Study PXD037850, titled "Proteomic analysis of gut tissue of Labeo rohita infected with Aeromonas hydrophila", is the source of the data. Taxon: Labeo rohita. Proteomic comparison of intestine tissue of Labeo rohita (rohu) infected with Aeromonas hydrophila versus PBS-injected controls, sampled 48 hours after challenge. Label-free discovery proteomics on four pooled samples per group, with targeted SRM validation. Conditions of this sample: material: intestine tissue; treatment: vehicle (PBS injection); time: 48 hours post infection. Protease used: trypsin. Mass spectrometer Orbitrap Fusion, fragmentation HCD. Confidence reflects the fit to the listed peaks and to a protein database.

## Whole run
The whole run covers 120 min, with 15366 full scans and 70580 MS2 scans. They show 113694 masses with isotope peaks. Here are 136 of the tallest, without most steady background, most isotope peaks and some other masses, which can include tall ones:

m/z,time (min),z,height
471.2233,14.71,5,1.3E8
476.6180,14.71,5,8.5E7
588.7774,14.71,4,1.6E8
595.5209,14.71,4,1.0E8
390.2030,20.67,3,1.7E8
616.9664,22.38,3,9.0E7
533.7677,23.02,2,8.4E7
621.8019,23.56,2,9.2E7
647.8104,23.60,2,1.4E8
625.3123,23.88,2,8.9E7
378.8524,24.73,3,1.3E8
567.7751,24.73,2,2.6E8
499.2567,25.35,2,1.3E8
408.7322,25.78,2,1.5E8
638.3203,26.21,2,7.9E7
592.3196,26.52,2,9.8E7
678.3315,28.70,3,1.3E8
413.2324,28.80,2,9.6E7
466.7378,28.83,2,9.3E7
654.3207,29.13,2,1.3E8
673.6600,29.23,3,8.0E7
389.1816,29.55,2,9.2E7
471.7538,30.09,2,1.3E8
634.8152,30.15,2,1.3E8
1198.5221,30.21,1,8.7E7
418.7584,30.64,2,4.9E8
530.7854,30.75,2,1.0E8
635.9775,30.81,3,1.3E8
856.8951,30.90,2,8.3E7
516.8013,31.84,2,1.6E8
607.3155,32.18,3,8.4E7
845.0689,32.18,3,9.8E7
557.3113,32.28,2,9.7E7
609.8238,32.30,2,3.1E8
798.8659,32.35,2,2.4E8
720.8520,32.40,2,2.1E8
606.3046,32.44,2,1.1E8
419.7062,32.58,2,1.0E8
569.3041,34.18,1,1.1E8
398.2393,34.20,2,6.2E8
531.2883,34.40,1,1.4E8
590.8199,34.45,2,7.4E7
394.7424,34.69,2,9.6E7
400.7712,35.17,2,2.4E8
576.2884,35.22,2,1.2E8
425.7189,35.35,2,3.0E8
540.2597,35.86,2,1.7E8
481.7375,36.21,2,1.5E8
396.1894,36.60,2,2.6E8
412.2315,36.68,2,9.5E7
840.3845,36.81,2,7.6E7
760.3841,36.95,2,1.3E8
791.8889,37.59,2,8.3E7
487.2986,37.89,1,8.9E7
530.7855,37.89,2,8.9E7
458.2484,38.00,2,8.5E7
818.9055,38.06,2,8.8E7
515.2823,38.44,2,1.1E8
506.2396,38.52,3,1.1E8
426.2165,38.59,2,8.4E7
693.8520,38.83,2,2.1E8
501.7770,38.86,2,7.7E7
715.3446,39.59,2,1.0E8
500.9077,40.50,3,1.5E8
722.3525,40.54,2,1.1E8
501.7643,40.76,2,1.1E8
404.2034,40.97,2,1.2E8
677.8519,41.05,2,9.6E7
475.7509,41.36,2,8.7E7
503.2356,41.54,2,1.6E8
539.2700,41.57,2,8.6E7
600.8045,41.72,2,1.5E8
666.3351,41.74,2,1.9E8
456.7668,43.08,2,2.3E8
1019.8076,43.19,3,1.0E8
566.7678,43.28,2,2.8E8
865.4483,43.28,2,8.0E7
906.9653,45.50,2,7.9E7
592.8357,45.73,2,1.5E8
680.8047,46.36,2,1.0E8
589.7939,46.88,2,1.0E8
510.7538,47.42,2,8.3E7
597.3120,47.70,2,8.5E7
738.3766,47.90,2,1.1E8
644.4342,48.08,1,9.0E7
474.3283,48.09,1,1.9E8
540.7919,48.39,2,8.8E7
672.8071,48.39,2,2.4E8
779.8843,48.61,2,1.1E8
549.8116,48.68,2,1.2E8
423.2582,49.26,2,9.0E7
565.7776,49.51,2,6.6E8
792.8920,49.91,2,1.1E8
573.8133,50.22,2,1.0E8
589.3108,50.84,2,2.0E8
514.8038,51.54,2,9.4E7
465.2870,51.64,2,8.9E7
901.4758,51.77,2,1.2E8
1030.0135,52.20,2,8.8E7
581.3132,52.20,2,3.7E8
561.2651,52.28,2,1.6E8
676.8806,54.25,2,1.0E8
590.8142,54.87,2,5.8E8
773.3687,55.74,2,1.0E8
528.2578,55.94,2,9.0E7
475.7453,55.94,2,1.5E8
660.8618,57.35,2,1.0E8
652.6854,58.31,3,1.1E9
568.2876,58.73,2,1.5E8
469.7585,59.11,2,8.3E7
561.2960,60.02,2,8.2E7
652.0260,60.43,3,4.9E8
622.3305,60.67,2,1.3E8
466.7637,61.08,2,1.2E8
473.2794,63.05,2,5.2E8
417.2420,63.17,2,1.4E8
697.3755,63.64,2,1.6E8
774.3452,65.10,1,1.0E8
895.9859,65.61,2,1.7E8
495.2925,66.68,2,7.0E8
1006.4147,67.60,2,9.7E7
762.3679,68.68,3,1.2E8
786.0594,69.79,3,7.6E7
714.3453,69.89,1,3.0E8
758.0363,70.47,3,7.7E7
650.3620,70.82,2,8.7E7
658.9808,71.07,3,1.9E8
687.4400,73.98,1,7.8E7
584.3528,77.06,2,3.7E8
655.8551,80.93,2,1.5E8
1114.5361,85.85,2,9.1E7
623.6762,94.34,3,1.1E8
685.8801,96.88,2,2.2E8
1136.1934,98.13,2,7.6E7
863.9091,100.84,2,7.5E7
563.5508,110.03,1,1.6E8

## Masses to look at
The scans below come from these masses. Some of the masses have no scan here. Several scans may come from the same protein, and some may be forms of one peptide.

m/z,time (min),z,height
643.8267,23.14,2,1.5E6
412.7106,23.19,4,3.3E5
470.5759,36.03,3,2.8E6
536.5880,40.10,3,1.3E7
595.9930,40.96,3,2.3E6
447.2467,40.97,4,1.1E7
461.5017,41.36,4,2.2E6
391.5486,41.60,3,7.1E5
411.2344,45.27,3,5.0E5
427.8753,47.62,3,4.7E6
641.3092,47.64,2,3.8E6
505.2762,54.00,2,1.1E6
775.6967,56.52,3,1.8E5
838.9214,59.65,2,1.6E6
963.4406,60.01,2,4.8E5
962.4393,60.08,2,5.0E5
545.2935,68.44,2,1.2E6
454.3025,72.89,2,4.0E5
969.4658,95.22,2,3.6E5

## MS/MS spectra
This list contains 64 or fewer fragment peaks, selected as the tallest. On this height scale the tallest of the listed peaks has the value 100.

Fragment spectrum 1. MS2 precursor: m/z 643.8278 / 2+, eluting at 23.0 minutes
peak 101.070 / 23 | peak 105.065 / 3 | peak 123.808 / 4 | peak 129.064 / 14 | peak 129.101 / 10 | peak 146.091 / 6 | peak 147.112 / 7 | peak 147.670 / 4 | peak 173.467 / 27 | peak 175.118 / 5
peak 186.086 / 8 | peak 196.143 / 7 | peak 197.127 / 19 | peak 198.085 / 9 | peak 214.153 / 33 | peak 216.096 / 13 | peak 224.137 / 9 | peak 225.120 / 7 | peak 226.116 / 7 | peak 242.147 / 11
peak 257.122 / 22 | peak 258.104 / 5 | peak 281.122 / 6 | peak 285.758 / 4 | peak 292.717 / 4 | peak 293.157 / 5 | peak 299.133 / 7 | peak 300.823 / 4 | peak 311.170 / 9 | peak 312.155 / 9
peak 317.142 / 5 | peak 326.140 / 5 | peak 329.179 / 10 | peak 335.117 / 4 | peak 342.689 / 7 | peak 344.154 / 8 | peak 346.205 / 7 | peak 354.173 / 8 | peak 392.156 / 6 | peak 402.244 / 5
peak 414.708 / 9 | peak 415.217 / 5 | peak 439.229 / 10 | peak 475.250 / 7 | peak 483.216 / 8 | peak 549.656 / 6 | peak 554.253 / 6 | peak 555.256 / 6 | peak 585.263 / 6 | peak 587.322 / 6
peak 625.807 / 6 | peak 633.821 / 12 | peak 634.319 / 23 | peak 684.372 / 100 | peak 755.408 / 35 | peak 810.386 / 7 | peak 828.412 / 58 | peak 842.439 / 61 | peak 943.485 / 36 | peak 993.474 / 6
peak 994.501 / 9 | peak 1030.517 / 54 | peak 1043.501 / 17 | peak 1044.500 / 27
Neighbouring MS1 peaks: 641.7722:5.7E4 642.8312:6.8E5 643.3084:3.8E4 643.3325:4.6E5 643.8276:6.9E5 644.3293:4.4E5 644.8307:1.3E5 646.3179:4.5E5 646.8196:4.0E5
Leading candidate: AGQSTSAPANVQR
Certainty: high, 99%
From: Aminoacyl tRNA synthase complex-interacting multifunctional 2-like isoform X2 (ROHU_012295, A0A498NC19)
Marked peaks:
175.118	y1 +R
402.244	y3 +VQ
587.322	y5 +AN
684.372	y6 +P
342.689	y6(2+)
755.408	y7 +A
842.439	y8 +S
943.485	y9 +T
1030.517	y10 +S
129.064	b2 +AG
257.122	b3 +Q
344.154	b4 +S
326.140	b4-H2O
585.263	b7-H2O
101.070	a2
186.086	int GQ
198.085	int QS-H2O
216.096	int QS
299.133	int QST-H2O
317.142	int QST
354.173	int APAN

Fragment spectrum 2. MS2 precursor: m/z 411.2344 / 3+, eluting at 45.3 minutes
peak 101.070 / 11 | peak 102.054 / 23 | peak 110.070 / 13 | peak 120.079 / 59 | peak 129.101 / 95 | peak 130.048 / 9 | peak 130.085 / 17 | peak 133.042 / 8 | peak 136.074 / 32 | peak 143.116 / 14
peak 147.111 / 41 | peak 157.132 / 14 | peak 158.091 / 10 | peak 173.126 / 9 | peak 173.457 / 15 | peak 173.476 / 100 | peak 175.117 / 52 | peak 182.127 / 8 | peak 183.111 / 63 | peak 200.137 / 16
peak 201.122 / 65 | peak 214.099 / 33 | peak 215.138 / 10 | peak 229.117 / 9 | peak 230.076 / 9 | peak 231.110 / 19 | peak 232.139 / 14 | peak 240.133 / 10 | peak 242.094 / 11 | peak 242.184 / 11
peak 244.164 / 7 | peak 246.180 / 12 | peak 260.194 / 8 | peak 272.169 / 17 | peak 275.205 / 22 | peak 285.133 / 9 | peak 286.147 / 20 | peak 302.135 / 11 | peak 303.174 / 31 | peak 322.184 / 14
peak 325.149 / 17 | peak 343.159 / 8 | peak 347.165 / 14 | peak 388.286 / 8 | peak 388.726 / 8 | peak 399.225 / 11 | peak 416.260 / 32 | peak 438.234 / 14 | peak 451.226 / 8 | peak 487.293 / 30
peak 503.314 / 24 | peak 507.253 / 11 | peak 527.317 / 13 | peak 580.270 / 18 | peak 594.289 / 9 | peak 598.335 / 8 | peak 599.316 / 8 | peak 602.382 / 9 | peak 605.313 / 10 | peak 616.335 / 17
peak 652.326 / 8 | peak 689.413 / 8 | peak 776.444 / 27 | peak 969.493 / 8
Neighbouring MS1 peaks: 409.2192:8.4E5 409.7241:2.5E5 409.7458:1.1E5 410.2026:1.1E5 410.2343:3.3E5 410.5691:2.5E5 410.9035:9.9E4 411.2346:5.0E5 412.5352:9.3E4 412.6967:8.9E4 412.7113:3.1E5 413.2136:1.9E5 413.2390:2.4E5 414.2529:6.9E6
Leading candidate: QVDLSSVDLKK
Certainty: high, 99%
From: Mesencephalic astrocyte-derived neurotrophic factor (ROHU_007139, A0A498MIU3)
Marked peaks:
147.111	y1 +K
275.205	y2 +K
388.286	y3 +L
503.314	y4 +D
602.382	y5 +V
689.413	y6 +S
776.444	y7 +S
388.726	y7(2+)
343.159	b3 +QVD
129.101	y1-H2O
130.085	y1-NH3
325.149	b3-H2O
438.234	b4-H2O
101.070	a1
200.137	a2

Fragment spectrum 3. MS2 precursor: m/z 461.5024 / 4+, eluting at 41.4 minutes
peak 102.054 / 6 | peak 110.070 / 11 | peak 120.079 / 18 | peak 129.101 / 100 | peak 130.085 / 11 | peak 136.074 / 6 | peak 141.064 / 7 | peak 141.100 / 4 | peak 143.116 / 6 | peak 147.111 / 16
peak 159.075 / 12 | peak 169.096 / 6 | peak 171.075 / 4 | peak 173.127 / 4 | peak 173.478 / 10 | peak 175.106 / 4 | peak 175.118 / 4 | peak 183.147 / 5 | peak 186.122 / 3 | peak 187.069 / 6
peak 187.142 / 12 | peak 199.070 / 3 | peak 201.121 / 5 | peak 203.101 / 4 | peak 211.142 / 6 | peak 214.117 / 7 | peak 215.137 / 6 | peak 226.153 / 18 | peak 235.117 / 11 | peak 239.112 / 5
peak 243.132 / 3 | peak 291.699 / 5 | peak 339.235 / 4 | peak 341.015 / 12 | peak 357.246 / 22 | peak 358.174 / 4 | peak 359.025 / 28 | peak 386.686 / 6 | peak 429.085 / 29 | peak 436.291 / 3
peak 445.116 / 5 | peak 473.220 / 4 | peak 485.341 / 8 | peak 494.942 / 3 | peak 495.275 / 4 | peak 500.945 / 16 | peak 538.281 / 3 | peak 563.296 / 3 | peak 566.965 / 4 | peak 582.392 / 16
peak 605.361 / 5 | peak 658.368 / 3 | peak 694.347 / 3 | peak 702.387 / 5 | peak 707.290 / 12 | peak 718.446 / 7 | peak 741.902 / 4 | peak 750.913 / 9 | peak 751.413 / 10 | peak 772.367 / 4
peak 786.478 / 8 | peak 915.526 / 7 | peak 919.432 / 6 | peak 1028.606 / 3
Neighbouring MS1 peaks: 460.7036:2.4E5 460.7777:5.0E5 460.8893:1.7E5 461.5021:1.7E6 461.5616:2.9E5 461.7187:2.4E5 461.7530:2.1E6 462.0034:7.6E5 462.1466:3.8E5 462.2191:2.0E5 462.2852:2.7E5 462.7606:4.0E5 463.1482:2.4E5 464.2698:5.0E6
Leading candidate: [+57.0215]-VGEPHTHLEGFPKPLK
Certainty: medium, 70%
From: Warm-temperature acclimation related 65 kDa protein (Wap 65, A0A0U2GRZ6), if the peptide is right
Marked peaks:
147.111	y1 +K
357.246	y3 +PL
485.341	y4 +K
582.392	y5 +P
291.699	y5(2+)
786.478	y7 +GF
915.526	y8 +E
1028.606	y9 +L
702.387	y12(2+) +HTH
750.913	y13(2+) +P
500.945	y13(3+)
214.117	b2 +[+57.0215]-VG
130.085	y1-NH3
339.235	y3-H2O
741.902	y13-H2O(2+)
129.101	a1
186.122	a2
159.075	int GE-CO
183.147	int PL-CO
187.069	int GE
211.142	int PL
215.137	int LE-CO
226.153	int PK
235.117	int PH
239.112	int HT
243.132	int LE
436.291	int PKPL
473.220	int PHTH
102.054	Imm-E
110.070	Imm-H
120.079	Imm-F
751.413	y13(2+) 13C

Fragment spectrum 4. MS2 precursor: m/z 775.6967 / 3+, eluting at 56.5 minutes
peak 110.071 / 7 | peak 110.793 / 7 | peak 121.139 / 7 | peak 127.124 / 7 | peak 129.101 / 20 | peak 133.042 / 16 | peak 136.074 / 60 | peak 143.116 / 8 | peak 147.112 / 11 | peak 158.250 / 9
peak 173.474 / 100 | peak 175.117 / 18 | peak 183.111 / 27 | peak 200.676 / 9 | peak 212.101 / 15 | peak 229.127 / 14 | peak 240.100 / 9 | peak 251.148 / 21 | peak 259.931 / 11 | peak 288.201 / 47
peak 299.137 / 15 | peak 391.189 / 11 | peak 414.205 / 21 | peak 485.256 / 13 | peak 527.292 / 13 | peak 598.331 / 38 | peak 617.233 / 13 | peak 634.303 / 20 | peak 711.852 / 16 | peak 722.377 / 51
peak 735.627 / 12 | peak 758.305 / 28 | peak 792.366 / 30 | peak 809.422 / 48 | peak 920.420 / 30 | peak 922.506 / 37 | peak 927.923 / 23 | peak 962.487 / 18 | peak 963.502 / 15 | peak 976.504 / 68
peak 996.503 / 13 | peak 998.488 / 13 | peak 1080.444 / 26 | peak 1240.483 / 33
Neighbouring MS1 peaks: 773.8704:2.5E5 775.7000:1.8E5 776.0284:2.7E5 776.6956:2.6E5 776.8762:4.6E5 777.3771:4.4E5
Leading candidate: IHYIAPNIYC[+57.0215]C[+57.0215]GAGTAADTEK
Certainty: high, 99%
From: Proteasome subunit beta type-8 (ROHU_000154, A0A498P5Y7)
Marked peaks:
147.112	y1 +K
634.303	y6
792.366	y8 +GT
920.420	y10 +GA
1080.444	y11 +C[+57.0215]
1240.483	y12 +C[+57.0215]
251.148	b2 +IH
414.205	b3 +Y
527.292	b4 +I
598.331	b5 +A
809.422	b7 +PN
922.506	b8 +I
129.101	y1-H2O
110.071	Imm-H
133.042	Imm-C(cam)
136.074	Imm-Y

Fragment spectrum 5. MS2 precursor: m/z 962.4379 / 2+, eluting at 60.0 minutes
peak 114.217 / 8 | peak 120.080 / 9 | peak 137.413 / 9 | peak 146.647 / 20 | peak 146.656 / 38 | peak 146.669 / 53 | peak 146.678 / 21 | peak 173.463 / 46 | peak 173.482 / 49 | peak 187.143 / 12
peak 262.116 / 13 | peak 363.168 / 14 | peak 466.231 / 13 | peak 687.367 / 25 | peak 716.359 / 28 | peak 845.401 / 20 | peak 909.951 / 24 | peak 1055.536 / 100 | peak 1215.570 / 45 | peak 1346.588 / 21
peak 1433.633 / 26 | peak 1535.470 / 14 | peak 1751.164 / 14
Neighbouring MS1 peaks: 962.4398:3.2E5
Leading candidate: FNTQSMC[+57.0215]PIEGEANVAR
Certainty: fairly high, 90%
From: Aminoacyl tRNA synthase complex-interacting multifunctional 2-like isoform X2 (ROHU_012295, A0A498NC19)
Marked peaks:
716.359	y7
845.401	y8 +E
1055.536	y10 +PI
1215.570	y11 +C[+57.0215]
1346.588	y12 +M
1433.633	y13 +S
262.116	b2 +FN
120.080	Imm-F

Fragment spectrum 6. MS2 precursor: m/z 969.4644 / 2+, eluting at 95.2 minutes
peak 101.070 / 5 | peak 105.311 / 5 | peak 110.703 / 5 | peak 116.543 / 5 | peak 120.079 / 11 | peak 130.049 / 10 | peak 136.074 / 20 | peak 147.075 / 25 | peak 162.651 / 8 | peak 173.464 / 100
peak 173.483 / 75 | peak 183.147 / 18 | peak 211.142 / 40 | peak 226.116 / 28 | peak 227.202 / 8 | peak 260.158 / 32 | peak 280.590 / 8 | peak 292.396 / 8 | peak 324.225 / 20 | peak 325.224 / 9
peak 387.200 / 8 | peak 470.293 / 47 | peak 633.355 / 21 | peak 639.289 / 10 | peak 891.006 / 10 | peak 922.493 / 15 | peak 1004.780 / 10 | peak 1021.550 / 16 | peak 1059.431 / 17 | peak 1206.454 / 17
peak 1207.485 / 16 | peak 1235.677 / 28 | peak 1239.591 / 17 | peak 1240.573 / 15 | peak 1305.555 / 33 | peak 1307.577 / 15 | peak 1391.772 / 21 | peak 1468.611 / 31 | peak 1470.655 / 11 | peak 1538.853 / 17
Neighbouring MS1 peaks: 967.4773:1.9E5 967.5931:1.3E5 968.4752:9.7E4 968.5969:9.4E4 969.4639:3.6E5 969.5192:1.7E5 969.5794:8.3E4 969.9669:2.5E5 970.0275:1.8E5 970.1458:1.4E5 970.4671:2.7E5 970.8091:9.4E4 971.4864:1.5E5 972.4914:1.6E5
Leading candidate: SC[+57.0215]QNLGHFDFVYPLLQ
Certainty: fairly high, 90%
From: Aminoacyl tRNA synthase complex-interacting multifunctional 2-like isoform X2 (ROHU_012295, A0A498NC19)
Marked peaks:
147.075	y1 +Q
260.158	y2 +L
470.293	y4 +PL
633.355	y5 +Y
1305.555	b11
1468.611	b12 +Y
130.049	y1-NH3
324.225	int PLL
101.070	Imm-Q
120.079	Imm-F
136.074	Imm-Y

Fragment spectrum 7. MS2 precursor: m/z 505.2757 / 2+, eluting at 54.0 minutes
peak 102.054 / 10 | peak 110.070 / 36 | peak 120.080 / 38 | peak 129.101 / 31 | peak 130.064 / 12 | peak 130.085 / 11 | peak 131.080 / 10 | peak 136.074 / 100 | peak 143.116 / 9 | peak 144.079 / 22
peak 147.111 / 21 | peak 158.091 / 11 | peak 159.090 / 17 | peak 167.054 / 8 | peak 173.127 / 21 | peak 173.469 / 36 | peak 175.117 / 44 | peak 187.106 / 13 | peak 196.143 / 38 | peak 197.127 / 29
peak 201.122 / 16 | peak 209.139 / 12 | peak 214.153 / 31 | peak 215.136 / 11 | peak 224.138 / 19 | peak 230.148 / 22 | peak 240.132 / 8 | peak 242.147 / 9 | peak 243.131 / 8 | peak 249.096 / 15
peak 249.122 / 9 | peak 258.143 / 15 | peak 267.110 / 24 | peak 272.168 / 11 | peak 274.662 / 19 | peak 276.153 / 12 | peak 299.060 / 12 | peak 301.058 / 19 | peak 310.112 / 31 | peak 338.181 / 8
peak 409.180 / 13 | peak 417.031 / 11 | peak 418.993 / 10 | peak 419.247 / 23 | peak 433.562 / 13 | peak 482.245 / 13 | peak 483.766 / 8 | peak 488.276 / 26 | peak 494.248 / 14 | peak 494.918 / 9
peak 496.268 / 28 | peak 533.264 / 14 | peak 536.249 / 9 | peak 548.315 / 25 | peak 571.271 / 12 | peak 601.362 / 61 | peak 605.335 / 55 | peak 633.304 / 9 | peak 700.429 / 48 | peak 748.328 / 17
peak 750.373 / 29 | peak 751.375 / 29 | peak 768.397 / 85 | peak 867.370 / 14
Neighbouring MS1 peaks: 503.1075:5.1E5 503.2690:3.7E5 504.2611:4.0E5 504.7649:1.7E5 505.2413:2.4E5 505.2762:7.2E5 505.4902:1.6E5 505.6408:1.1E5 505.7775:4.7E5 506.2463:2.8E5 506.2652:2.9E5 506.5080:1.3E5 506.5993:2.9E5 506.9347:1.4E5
Leading candidate: QLYGPLYR
Certainty: high, 98%
From: Mitochondrial chaperone BCS1 (H4Q32_008466, A0ABQ8MD49)
Marked peaks:
175.117	y1 +R
338.181	y2 +Y
548.315	y4 +PL
274.662	y4(2+)
605.335	y5 +G
768.397	y6 +Y
242.147	b2 +QL
158.091	y1-NH3
751.375	y6-NH3
224.138	b2-H2O
214.153	a2
496.268	parent-H2O(2+)
136.074	Imm-Y

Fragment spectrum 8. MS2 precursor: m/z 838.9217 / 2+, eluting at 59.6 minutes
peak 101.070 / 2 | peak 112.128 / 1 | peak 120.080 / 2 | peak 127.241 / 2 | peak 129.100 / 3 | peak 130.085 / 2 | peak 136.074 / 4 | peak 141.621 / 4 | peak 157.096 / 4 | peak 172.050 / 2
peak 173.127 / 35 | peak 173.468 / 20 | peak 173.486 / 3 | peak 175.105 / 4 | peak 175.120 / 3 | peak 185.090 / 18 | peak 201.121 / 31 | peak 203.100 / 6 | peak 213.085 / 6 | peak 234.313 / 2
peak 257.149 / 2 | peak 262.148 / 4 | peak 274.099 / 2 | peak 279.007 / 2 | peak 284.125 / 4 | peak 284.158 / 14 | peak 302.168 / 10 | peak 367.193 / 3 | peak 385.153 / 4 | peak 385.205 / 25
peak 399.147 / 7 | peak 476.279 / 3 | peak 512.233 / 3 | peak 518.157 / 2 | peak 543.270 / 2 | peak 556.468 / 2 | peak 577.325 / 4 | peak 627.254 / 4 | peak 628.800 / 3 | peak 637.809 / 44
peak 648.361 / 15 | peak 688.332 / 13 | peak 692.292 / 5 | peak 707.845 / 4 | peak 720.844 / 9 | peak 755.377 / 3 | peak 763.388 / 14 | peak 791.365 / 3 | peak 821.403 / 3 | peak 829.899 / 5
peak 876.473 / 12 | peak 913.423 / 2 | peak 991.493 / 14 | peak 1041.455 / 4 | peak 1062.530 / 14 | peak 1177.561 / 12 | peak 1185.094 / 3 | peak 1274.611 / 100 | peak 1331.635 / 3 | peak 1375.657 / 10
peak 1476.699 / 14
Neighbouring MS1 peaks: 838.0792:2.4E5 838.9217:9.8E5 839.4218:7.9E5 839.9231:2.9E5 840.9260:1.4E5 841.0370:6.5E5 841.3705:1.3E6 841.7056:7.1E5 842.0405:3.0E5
Leading candidate: TVTTPDADLDATTLSR
Certainty: high, 99%
From: Aminoacyl tRNA synthase complex-interacting multifunctional 2-like isoform X2 (ROHU_012295, A0A498NC19)
Marked peaks:
175.120	y1 +R
262.148	y2 +S
476.279	y4 +TL
577.325	y5 +T
648.361	y6 +A
763.388	y7 +D
876.473	y8 +L
991.493	y9 +D
1062.530	y10 +A
1177.561	y11 +D
1274.611	y12 +P
637.809	y12(2+)
1375.657	y13 +T
688.332	y13(2+)
1476.699	y14 +T
201.121	b2 +TV
302.168	b3 +T
628.800	y12-H2O(2+)
284.158	b3-H2O
385.205	b4-H2O
173.127	a2
175.105	int TT-CO
185.090	int PD-CO
203.100	int TT
213.085	int PD
399.147	int PDAD
512.233	int PDADL
627.254	int PDADLD

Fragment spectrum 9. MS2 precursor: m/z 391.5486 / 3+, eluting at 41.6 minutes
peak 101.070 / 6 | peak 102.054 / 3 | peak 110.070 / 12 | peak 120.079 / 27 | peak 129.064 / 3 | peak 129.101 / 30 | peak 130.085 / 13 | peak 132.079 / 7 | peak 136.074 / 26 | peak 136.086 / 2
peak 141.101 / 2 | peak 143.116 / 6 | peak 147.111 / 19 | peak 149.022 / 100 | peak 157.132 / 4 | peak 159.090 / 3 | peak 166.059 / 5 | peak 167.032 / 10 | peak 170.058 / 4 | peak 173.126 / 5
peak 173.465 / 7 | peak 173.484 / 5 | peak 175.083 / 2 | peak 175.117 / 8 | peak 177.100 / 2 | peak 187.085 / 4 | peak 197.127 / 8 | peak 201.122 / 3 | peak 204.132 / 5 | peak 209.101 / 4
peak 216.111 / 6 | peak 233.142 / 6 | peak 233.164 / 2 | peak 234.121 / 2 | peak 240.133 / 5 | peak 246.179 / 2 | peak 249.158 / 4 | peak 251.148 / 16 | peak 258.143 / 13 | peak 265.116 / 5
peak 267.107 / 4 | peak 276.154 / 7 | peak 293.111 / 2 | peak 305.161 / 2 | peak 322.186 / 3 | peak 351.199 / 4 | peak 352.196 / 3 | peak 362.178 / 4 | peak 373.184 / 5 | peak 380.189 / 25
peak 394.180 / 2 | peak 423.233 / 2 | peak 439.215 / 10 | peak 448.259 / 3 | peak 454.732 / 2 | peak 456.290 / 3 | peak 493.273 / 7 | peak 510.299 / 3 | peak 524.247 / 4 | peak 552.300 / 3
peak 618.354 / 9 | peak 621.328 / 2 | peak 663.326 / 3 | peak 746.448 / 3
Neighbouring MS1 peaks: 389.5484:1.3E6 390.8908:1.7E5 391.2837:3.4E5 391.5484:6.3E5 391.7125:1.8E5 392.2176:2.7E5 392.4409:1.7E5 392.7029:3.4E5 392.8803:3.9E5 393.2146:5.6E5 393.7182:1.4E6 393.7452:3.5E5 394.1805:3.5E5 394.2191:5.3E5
Leading candidate: IHELQLYEK
Certainty: high, 99%
From: Mitochondrial chaperone BCS1 (H4Q32_008466, A0ABQ8MD49)
Marked peaks:
147.111	y1 +K
276.154	y2 +E
439.215	y3 +Y
552.300	y4 +L
251.148	b2 +IH
380.189	b3 +E
493.273	b4 +L
621.328	b5 +Q
129.101	y1-H2O
130.085	y1-NH3
258.143	y2-H2O
663.326	y5-NH3
362.178	b3-H2O
352.196	a3
101.070	Imm-Q
102.054	Imm-E
110.070	Imm-H
136.074	Imm-Y

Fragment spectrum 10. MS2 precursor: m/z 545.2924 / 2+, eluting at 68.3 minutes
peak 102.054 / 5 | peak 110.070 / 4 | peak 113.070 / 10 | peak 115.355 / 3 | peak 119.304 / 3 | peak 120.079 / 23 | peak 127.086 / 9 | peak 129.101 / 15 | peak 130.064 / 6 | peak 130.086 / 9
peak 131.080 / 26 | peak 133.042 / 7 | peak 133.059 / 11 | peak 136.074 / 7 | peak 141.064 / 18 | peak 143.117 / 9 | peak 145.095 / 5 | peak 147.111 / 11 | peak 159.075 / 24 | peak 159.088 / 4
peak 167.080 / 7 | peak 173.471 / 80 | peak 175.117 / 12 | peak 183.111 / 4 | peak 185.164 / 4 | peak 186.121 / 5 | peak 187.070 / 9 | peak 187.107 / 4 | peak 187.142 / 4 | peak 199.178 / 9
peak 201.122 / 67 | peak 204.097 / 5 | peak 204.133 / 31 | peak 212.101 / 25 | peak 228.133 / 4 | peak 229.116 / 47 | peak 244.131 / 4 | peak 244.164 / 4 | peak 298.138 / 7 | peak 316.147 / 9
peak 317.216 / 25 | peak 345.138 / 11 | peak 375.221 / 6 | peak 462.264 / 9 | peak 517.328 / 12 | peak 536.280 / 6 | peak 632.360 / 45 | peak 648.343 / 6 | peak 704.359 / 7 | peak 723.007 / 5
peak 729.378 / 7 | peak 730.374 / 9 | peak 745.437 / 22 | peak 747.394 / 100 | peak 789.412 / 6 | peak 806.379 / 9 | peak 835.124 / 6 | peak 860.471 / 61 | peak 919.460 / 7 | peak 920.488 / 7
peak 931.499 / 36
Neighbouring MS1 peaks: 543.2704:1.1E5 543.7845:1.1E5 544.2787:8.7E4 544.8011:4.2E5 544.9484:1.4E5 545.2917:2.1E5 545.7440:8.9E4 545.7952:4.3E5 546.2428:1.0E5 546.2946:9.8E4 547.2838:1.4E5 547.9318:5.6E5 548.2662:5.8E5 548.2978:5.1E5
Leading candidate: GTADLDSLLGK
Certainty: high, 99%
From: Aminoacyl tRNA synthase complex-interacting multifunctional 2-like isoform X2 (ROHU_012295, A0A498NC19)
Marked peaks:
147.111	y1 +K
204.133	y2 +G
317.216	y3 +L
517.328	y5 +SL
632.360	y6 +D
745.437	y7 +L
860.471	y8 +D
931.499	y9 +A
159.075	b2 +GT
345.138	b4 +AD
129.101	y1-H2O
130.086	y1-NH3
186.121	y2-H2O
187.107	y2-NH3
141.064	b2-H2O
212.101	b3-H2O
131.080	a2
536.280	parent-H2O(2+)
298.138	int LDS-H2O
316.147	int LDS

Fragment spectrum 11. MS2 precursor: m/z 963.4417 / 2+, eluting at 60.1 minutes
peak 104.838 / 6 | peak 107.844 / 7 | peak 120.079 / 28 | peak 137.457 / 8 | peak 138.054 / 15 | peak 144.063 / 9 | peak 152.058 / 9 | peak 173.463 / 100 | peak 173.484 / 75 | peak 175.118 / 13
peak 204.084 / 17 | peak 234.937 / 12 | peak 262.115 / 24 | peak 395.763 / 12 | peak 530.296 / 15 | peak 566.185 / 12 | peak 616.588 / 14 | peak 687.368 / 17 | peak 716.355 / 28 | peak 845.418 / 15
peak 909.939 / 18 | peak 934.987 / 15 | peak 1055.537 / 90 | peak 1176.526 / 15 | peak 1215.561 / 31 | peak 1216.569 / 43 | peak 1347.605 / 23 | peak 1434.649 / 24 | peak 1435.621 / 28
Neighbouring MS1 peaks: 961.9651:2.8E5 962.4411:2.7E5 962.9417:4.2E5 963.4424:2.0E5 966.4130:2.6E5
Leading candidate: FNTQSMC[+57.0215]PIEGEANVAR at M+2
Certainty: fairly high, 90%
From: Aminoacyl tRNA synthase complex-interacting multifunctional 2-like isoform X2 (ROHU_012295, A0A498NC19)
Marked peaks:
175.118	y1 +R
530.296	y5
716.355	y7 +GE
845.418	y8 +E
1055.537	y10 +PI
1215.561	y11 +C[+57.0215]
262.115	b2 +FN
120.079	Imm-F
1216.569	y11 13C

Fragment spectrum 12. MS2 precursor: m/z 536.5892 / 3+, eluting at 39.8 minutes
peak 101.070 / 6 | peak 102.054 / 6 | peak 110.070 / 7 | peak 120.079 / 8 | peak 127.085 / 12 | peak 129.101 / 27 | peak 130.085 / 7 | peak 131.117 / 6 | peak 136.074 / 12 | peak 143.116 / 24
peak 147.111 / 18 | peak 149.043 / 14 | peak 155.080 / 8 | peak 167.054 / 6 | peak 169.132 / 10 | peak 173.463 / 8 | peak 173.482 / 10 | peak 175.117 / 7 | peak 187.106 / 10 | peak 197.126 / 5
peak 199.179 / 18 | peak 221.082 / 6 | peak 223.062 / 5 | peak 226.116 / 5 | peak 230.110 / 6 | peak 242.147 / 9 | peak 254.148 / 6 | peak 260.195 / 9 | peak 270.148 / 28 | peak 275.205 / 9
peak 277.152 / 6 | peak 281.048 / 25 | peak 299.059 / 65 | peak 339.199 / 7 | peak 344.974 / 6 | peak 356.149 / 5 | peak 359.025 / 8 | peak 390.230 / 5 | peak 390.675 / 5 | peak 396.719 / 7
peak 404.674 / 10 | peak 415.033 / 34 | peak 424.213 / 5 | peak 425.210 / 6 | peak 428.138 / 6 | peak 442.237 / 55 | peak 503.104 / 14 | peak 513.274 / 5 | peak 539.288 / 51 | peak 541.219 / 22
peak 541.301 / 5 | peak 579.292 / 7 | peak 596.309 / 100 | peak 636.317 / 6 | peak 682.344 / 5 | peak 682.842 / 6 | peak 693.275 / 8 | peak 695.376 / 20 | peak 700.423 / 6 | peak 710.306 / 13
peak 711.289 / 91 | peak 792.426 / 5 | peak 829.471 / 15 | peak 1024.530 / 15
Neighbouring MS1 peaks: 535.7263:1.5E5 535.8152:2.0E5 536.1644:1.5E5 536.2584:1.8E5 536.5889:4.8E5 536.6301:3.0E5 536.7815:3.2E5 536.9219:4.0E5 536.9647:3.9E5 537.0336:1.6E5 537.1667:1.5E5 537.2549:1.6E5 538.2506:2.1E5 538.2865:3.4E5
Leading candidate: no reliable match

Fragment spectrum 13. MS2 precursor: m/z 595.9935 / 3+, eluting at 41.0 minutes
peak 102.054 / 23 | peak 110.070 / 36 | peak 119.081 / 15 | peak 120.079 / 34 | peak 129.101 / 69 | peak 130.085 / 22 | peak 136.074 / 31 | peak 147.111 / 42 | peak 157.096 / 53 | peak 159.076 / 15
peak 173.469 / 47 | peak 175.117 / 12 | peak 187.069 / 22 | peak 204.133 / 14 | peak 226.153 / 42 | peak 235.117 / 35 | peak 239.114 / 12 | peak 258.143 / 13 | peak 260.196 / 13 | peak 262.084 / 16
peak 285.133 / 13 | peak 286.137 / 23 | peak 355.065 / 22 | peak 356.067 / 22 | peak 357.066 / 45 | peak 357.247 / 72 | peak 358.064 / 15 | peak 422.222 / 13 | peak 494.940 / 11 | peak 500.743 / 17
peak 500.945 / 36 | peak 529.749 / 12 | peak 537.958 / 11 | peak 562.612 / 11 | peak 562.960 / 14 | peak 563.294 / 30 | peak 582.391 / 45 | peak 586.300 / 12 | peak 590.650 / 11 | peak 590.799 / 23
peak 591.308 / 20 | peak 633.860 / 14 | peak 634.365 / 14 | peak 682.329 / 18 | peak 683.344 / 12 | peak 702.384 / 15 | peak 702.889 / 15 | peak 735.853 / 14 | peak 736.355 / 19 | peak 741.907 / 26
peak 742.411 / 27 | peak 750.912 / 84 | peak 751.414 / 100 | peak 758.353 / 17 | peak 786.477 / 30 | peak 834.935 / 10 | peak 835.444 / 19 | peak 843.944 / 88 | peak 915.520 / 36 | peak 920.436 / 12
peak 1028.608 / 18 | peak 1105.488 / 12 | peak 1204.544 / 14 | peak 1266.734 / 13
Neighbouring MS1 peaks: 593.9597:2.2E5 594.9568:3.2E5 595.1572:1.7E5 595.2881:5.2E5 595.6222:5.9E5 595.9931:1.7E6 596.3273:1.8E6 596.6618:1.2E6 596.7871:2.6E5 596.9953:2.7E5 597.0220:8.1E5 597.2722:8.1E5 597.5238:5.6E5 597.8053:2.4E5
Leading candidate: VGEPHTHLEGFPKPLK
Certainty: high, 99%
From: Warm-temperature acclimation related 65 kDa protein (Wap 65, A0A0U2GRZ6)
Marked peaks:
147.111	y1 +K
260.196	y2 +L
357.247	y3 +P
582.391	y5 +PK
786.477	y7 +GF
915.520	y8 +E
1028.608	y9 +L
633.860	y11(2+) +TH
702.384	y12(2+) +H
750.912	y13(2+) +P
500.945	y13(3+)
843.944	y15(2+) +GE
157.096	b2 +VG
286.137	b3 +E
758.353	b7
500.743	b9(2+) +LE
130.085	y1-NH3
741.907	y13-H2O(2+)
742.411	y13-NH3(2+)
834.935	y15-H2O(2+)
835.444	y15-NH3(2+)
129.101	a2
258.143	a3
159.076	int GE-CO
187.069	int GE
226.153	int PK
235.117	int PH
239.114	int HT
102.054	Imm-E
110.070	Imm-H
120.079	Imm-F
634.365	y11(2+) 13C
702.889	y12(2+) 13C
751.414	y13(2+) 13C

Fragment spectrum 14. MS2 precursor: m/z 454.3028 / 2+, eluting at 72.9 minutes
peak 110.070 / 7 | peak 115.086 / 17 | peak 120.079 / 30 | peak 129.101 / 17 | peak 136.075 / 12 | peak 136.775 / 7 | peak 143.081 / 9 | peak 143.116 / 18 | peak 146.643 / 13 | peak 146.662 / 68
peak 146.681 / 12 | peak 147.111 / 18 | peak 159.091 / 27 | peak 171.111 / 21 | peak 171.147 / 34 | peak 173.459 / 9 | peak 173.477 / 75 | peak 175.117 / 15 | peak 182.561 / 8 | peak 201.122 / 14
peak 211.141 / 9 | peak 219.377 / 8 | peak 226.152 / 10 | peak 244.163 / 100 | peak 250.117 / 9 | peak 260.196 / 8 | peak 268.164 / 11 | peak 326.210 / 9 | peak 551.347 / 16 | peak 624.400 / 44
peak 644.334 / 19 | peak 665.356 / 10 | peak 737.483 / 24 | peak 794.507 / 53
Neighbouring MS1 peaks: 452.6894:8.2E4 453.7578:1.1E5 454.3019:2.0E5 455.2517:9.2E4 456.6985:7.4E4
Leading candidate: LGLGIPLPK
Certainty: high, 99%
From: CAD protein (H4Q32_015014, A0ABQ8LNC8)
Marked peaks:
147.111	y1 +K
244.163	y2 +P
624.400	y6
737.483	y7 +L
794.507	y8 +G
171.111	b2 +LG
551.347	b6
129.101	y1-H2O
226.152	y2-H2O
143.116	a2
268.164	int GIP

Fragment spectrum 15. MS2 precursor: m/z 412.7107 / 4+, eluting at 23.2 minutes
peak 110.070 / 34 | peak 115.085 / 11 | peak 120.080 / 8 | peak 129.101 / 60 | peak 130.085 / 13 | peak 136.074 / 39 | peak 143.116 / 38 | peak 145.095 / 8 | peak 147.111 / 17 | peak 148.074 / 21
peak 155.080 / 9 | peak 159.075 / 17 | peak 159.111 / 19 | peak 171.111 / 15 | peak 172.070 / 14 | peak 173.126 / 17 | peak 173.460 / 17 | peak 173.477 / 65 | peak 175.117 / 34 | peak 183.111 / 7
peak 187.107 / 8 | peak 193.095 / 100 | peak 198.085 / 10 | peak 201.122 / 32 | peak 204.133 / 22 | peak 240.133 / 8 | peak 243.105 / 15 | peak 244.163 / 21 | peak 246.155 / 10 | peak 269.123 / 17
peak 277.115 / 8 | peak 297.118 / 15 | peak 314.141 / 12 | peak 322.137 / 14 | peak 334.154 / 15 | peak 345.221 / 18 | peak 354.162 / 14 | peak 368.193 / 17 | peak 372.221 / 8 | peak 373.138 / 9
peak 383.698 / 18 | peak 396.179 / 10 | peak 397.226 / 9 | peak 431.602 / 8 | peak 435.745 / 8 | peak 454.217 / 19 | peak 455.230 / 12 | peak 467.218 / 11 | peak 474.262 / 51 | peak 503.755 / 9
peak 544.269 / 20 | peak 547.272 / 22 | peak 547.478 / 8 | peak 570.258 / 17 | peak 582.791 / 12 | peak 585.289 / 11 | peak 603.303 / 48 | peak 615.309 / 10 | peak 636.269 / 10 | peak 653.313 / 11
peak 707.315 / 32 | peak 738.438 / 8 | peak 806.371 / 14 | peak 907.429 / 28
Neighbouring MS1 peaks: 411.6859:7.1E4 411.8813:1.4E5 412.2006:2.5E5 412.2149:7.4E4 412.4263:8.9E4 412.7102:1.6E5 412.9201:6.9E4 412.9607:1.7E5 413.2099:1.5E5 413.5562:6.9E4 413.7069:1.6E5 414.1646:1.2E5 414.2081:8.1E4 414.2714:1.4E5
Leading candidate: AVGNAAASVTVHDNHGK
Certainty: high, 99%
From: Mitochondrial chaperone BCS1 (H4Q32_008466, A0ABQ8MD49)
Marked peaks:
147.111	y1 +K
204.133	y2 +G
455.230	y4 +NH
570.258	y5 +D
707.315	y6 +H
354.162	y6(2+)
806.371	y7 +V
907.429	y8 +T
454.217	y8(2+)
503.755	y9(2+) +V
547.272	y10(2+) +S
582.791	y11(2+) +A
171.111	b2 +AV
129.101	y1-H2O
130.085	y1-NH3
187.107	y2-NH3
277.115	y5-NH3(2+)
396.179	b5-NH3
467.218	b6-NH3
143.116	a2
243.105	int GNA
314.141	int GNAA
110.070	Imm-H

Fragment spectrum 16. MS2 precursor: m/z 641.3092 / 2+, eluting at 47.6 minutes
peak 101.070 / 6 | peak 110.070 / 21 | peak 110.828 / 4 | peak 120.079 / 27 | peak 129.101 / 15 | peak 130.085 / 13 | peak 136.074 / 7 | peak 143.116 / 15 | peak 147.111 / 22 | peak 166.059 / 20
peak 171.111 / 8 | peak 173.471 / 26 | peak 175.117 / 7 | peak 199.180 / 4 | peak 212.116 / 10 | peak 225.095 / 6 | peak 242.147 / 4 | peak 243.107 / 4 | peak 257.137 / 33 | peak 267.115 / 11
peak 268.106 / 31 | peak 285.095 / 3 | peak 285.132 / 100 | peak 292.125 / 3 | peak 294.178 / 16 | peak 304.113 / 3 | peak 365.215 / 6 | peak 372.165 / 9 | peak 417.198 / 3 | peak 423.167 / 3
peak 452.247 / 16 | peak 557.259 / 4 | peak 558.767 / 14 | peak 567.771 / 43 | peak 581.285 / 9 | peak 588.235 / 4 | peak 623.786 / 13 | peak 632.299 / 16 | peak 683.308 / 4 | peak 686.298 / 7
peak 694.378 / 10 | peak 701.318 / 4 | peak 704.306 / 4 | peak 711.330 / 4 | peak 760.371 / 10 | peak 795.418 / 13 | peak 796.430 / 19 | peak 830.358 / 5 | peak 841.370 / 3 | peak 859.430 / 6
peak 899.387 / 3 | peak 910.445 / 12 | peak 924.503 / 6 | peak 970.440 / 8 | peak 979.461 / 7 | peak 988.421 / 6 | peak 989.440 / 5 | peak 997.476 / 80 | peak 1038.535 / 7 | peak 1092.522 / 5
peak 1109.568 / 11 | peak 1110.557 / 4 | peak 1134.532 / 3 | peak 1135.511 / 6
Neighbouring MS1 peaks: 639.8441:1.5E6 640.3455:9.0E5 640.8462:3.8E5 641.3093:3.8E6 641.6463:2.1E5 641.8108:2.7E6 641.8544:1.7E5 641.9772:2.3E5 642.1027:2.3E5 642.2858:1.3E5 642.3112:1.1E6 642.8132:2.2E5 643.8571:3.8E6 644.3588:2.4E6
Leading candidate: FHSDTIESAFK
Certainty: high, 99%
From: Warm-temperature acclimation related 65 kDa protein (Wap 65, A0A0U2GRZ6)
Marked peaks:
147.111	y1 +K
294.178	y2 +F
365.215	y3 +A
452.247	y4 +S
581.285	y5 +E
694.378	y6 +I
795.418	y7 +T
910.445	y8 +D
997.476	y9 +S
1134.532	y10 +H
567.771	y10(2+)
285.132	b2 +FH
372.165	b3 +S
588.235	b5 +DT
701.318	b6 +I
830.358	b7 +E
988.421	b9 +SA
129.101	y1-H2O
130.085	y1-NH3
979.461	y9-H2O
558.767	y10-H2O(2+)
683.308	b6-H2O
899.387	b8-H2O
257.137	a2
632.299	parent-H2O(2+)
225.095	int HS
304.113	int SDT
110.070	Imm-H
120.079	Imm-F

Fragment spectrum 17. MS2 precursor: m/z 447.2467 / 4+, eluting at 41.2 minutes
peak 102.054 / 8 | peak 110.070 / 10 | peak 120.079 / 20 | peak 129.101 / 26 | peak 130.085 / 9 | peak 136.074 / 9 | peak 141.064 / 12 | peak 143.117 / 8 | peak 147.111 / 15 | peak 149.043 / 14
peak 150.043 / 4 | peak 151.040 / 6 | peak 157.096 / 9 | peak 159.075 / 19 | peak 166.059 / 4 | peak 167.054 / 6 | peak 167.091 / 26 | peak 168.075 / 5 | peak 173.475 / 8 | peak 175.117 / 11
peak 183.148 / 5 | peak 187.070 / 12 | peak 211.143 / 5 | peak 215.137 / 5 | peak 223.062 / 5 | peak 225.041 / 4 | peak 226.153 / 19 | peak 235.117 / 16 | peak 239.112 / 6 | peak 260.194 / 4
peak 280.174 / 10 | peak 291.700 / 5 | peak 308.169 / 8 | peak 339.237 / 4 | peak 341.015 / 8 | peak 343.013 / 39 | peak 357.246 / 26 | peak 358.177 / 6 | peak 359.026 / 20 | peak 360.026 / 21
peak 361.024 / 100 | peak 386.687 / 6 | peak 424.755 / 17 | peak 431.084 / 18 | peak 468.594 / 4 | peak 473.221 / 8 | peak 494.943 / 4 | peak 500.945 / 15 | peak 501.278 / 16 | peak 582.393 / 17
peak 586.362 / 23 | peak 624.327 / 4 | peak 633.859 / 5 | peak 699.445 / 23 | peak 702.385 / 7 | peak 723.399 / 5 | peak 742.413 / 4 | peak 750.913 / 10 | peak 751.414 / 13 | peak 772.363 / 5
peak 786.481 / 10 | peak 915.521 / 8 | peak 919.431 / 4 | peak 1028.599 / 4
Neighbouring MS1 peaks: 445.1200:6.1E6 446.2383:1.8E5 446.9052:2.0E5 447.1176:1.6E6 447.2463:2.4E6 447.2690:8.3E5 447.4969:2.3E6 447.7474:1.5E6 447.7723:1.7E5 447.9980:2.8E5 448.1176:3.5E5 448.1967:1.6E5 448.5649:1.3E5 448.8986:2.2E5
The same neutral mass as scan 13, in a different charge state and at about the same time. Shared peaks include that scan's y5, y7, y8, y9, y11(2+), y12(2+), y13(2+) and y13(3+).
Leading candidate: VGEPHTHLEGFPKPLK
Certainty: high, 99%
From: Warm-temperature acclimation related 65 kDa protein (Wap 65, A0A0U2GRZ6)
Marked peaks:
147.111	y1 +K
260.194	y2 +L
357.246	y3 +P
582.393	y5 +PK
291.700	y5(2+)
786.481	y7 +GF
915.521	y8 +E
1028.599	y9 +L
633.859	y11(2+) +TH
702.385	y12(2+) +H
468.594	y12(3+)
750.913	y13(2+) +P
500.945	y13(3+)
157.096	b2 +VG
130.085	y1-NH3
339.237	y3-H2O
129.101	a2
473.221	int PHTH
102.054	Imm-E
110.070	Imm-H
120.079	Imm-F
501.278	y13(3+) 13C
751.414	y13(2+) 13C

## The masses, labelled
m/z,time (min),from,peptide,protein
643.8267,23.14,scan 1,AGQSTSAPANVQR,Aminoacyl tRNA synthase complex-interacting multifunctional 2-like isoform X2 (A0A498NC19)
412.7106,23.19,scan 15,AVGNAAASVTVHDNHGK,Mitochondrial chaperone BCS1 (A0ABQ8MD49)
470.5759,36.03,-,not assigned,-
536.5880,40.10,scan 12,not assigned,-
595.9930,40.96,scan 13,VGEPHTHLEGFPKPLK,Wap 65
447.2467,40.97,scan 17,VGEPHTHLEGFPKPLK,Wap 65
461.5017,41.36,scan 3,[+57.0215]-VGEPHTHLEGFPKPLK (uncertain),"Wap 65, if the peptide is right"
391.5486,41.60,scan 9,IHELQLYEK,Mitochondrial chaperone BCS1 (A0ABQ8MD49)
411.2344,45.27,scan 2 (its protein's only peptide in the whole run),QVDLSSVDLKK,Mesencephalic astrocyte-derived neurotrophic factor (A0A498MIU3) (rests on one peptide)
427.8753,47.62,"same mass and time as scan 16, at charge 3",FHSDTIESAFK,Wap 65
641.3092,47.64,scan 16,FHSDTIESAFK,Wap 65
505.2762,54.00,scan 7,QLYGPLYR,Mitochondrial chaperone BCS1 (A0ABQ8MD49)
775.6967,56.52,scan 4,IHYIAPNIYC[+57.0215]C[+57.0215]GAGTAADTEK,Proteasome subunit beta type-8 (A0A498P5Y7)
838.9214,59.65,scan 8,TVTTPDADLDATTLSR,Aminoacyl tRNA synthase complex-interacting multifunctional 2-like isoform X2 (A0A498NC19)
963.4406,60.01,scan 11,FNTQSMC[+57.0215]PIEGEANVAR at M+2,Aminoacyl tRNA synthase complex-interacting multifunctional 2-like isoform X2 (A0A498NC19)
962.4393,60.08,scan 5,FNTQSMC[+57.0215]PIEGEANVAR,Aminoacyl tRNA synthase complex-interacting multifunctional 2-like isoform X2 (A0A498NC19)
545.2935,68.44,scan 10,GTADLDSLLGK,Aminoacyl tRNA synthase complex-interacting multifunctional 2-like isoform X2 (A0A498NC19)
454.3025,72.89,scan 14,LGLGIPLPK,CAD protein (A0ABQ8LNC8)
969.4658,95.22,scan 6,SC[+57.0215]QNLGHFDFVYPLLQ,Aminoacyl tRNA synthase complex-interacting multifunctional 2-like isoform X2 (A0A498NC19)

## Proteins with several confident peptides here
- Scans 1, 5, 6, 8, 10 and 11: 5 peptides of Aminoacyl tRNA synthase complex-interacting multifunctional 2-like isoform X2 (ROHU_012295, A0A498NC19). These scans cover residues 172-187, 196-206, 292-308, 382-394 and 398-413 of its 413 residues.
- Scans 7, 9 and 15: 3 peptides of Mitochondrial chaperone BCS1 (H4Q32_008466, A0ABQ8MD49). These scans cover residues 2003-2019 and 2047-2063 of its 2493 residues.
- Scans 13, 16 and 17: 2 peptides of Warm-temperature acclimation related 65 kDa protein (Wap 65, A0A0U2GRZ6). These scans cover residues 125-135 and 164-179 of its 195 residues. Scan 3 may belong here too.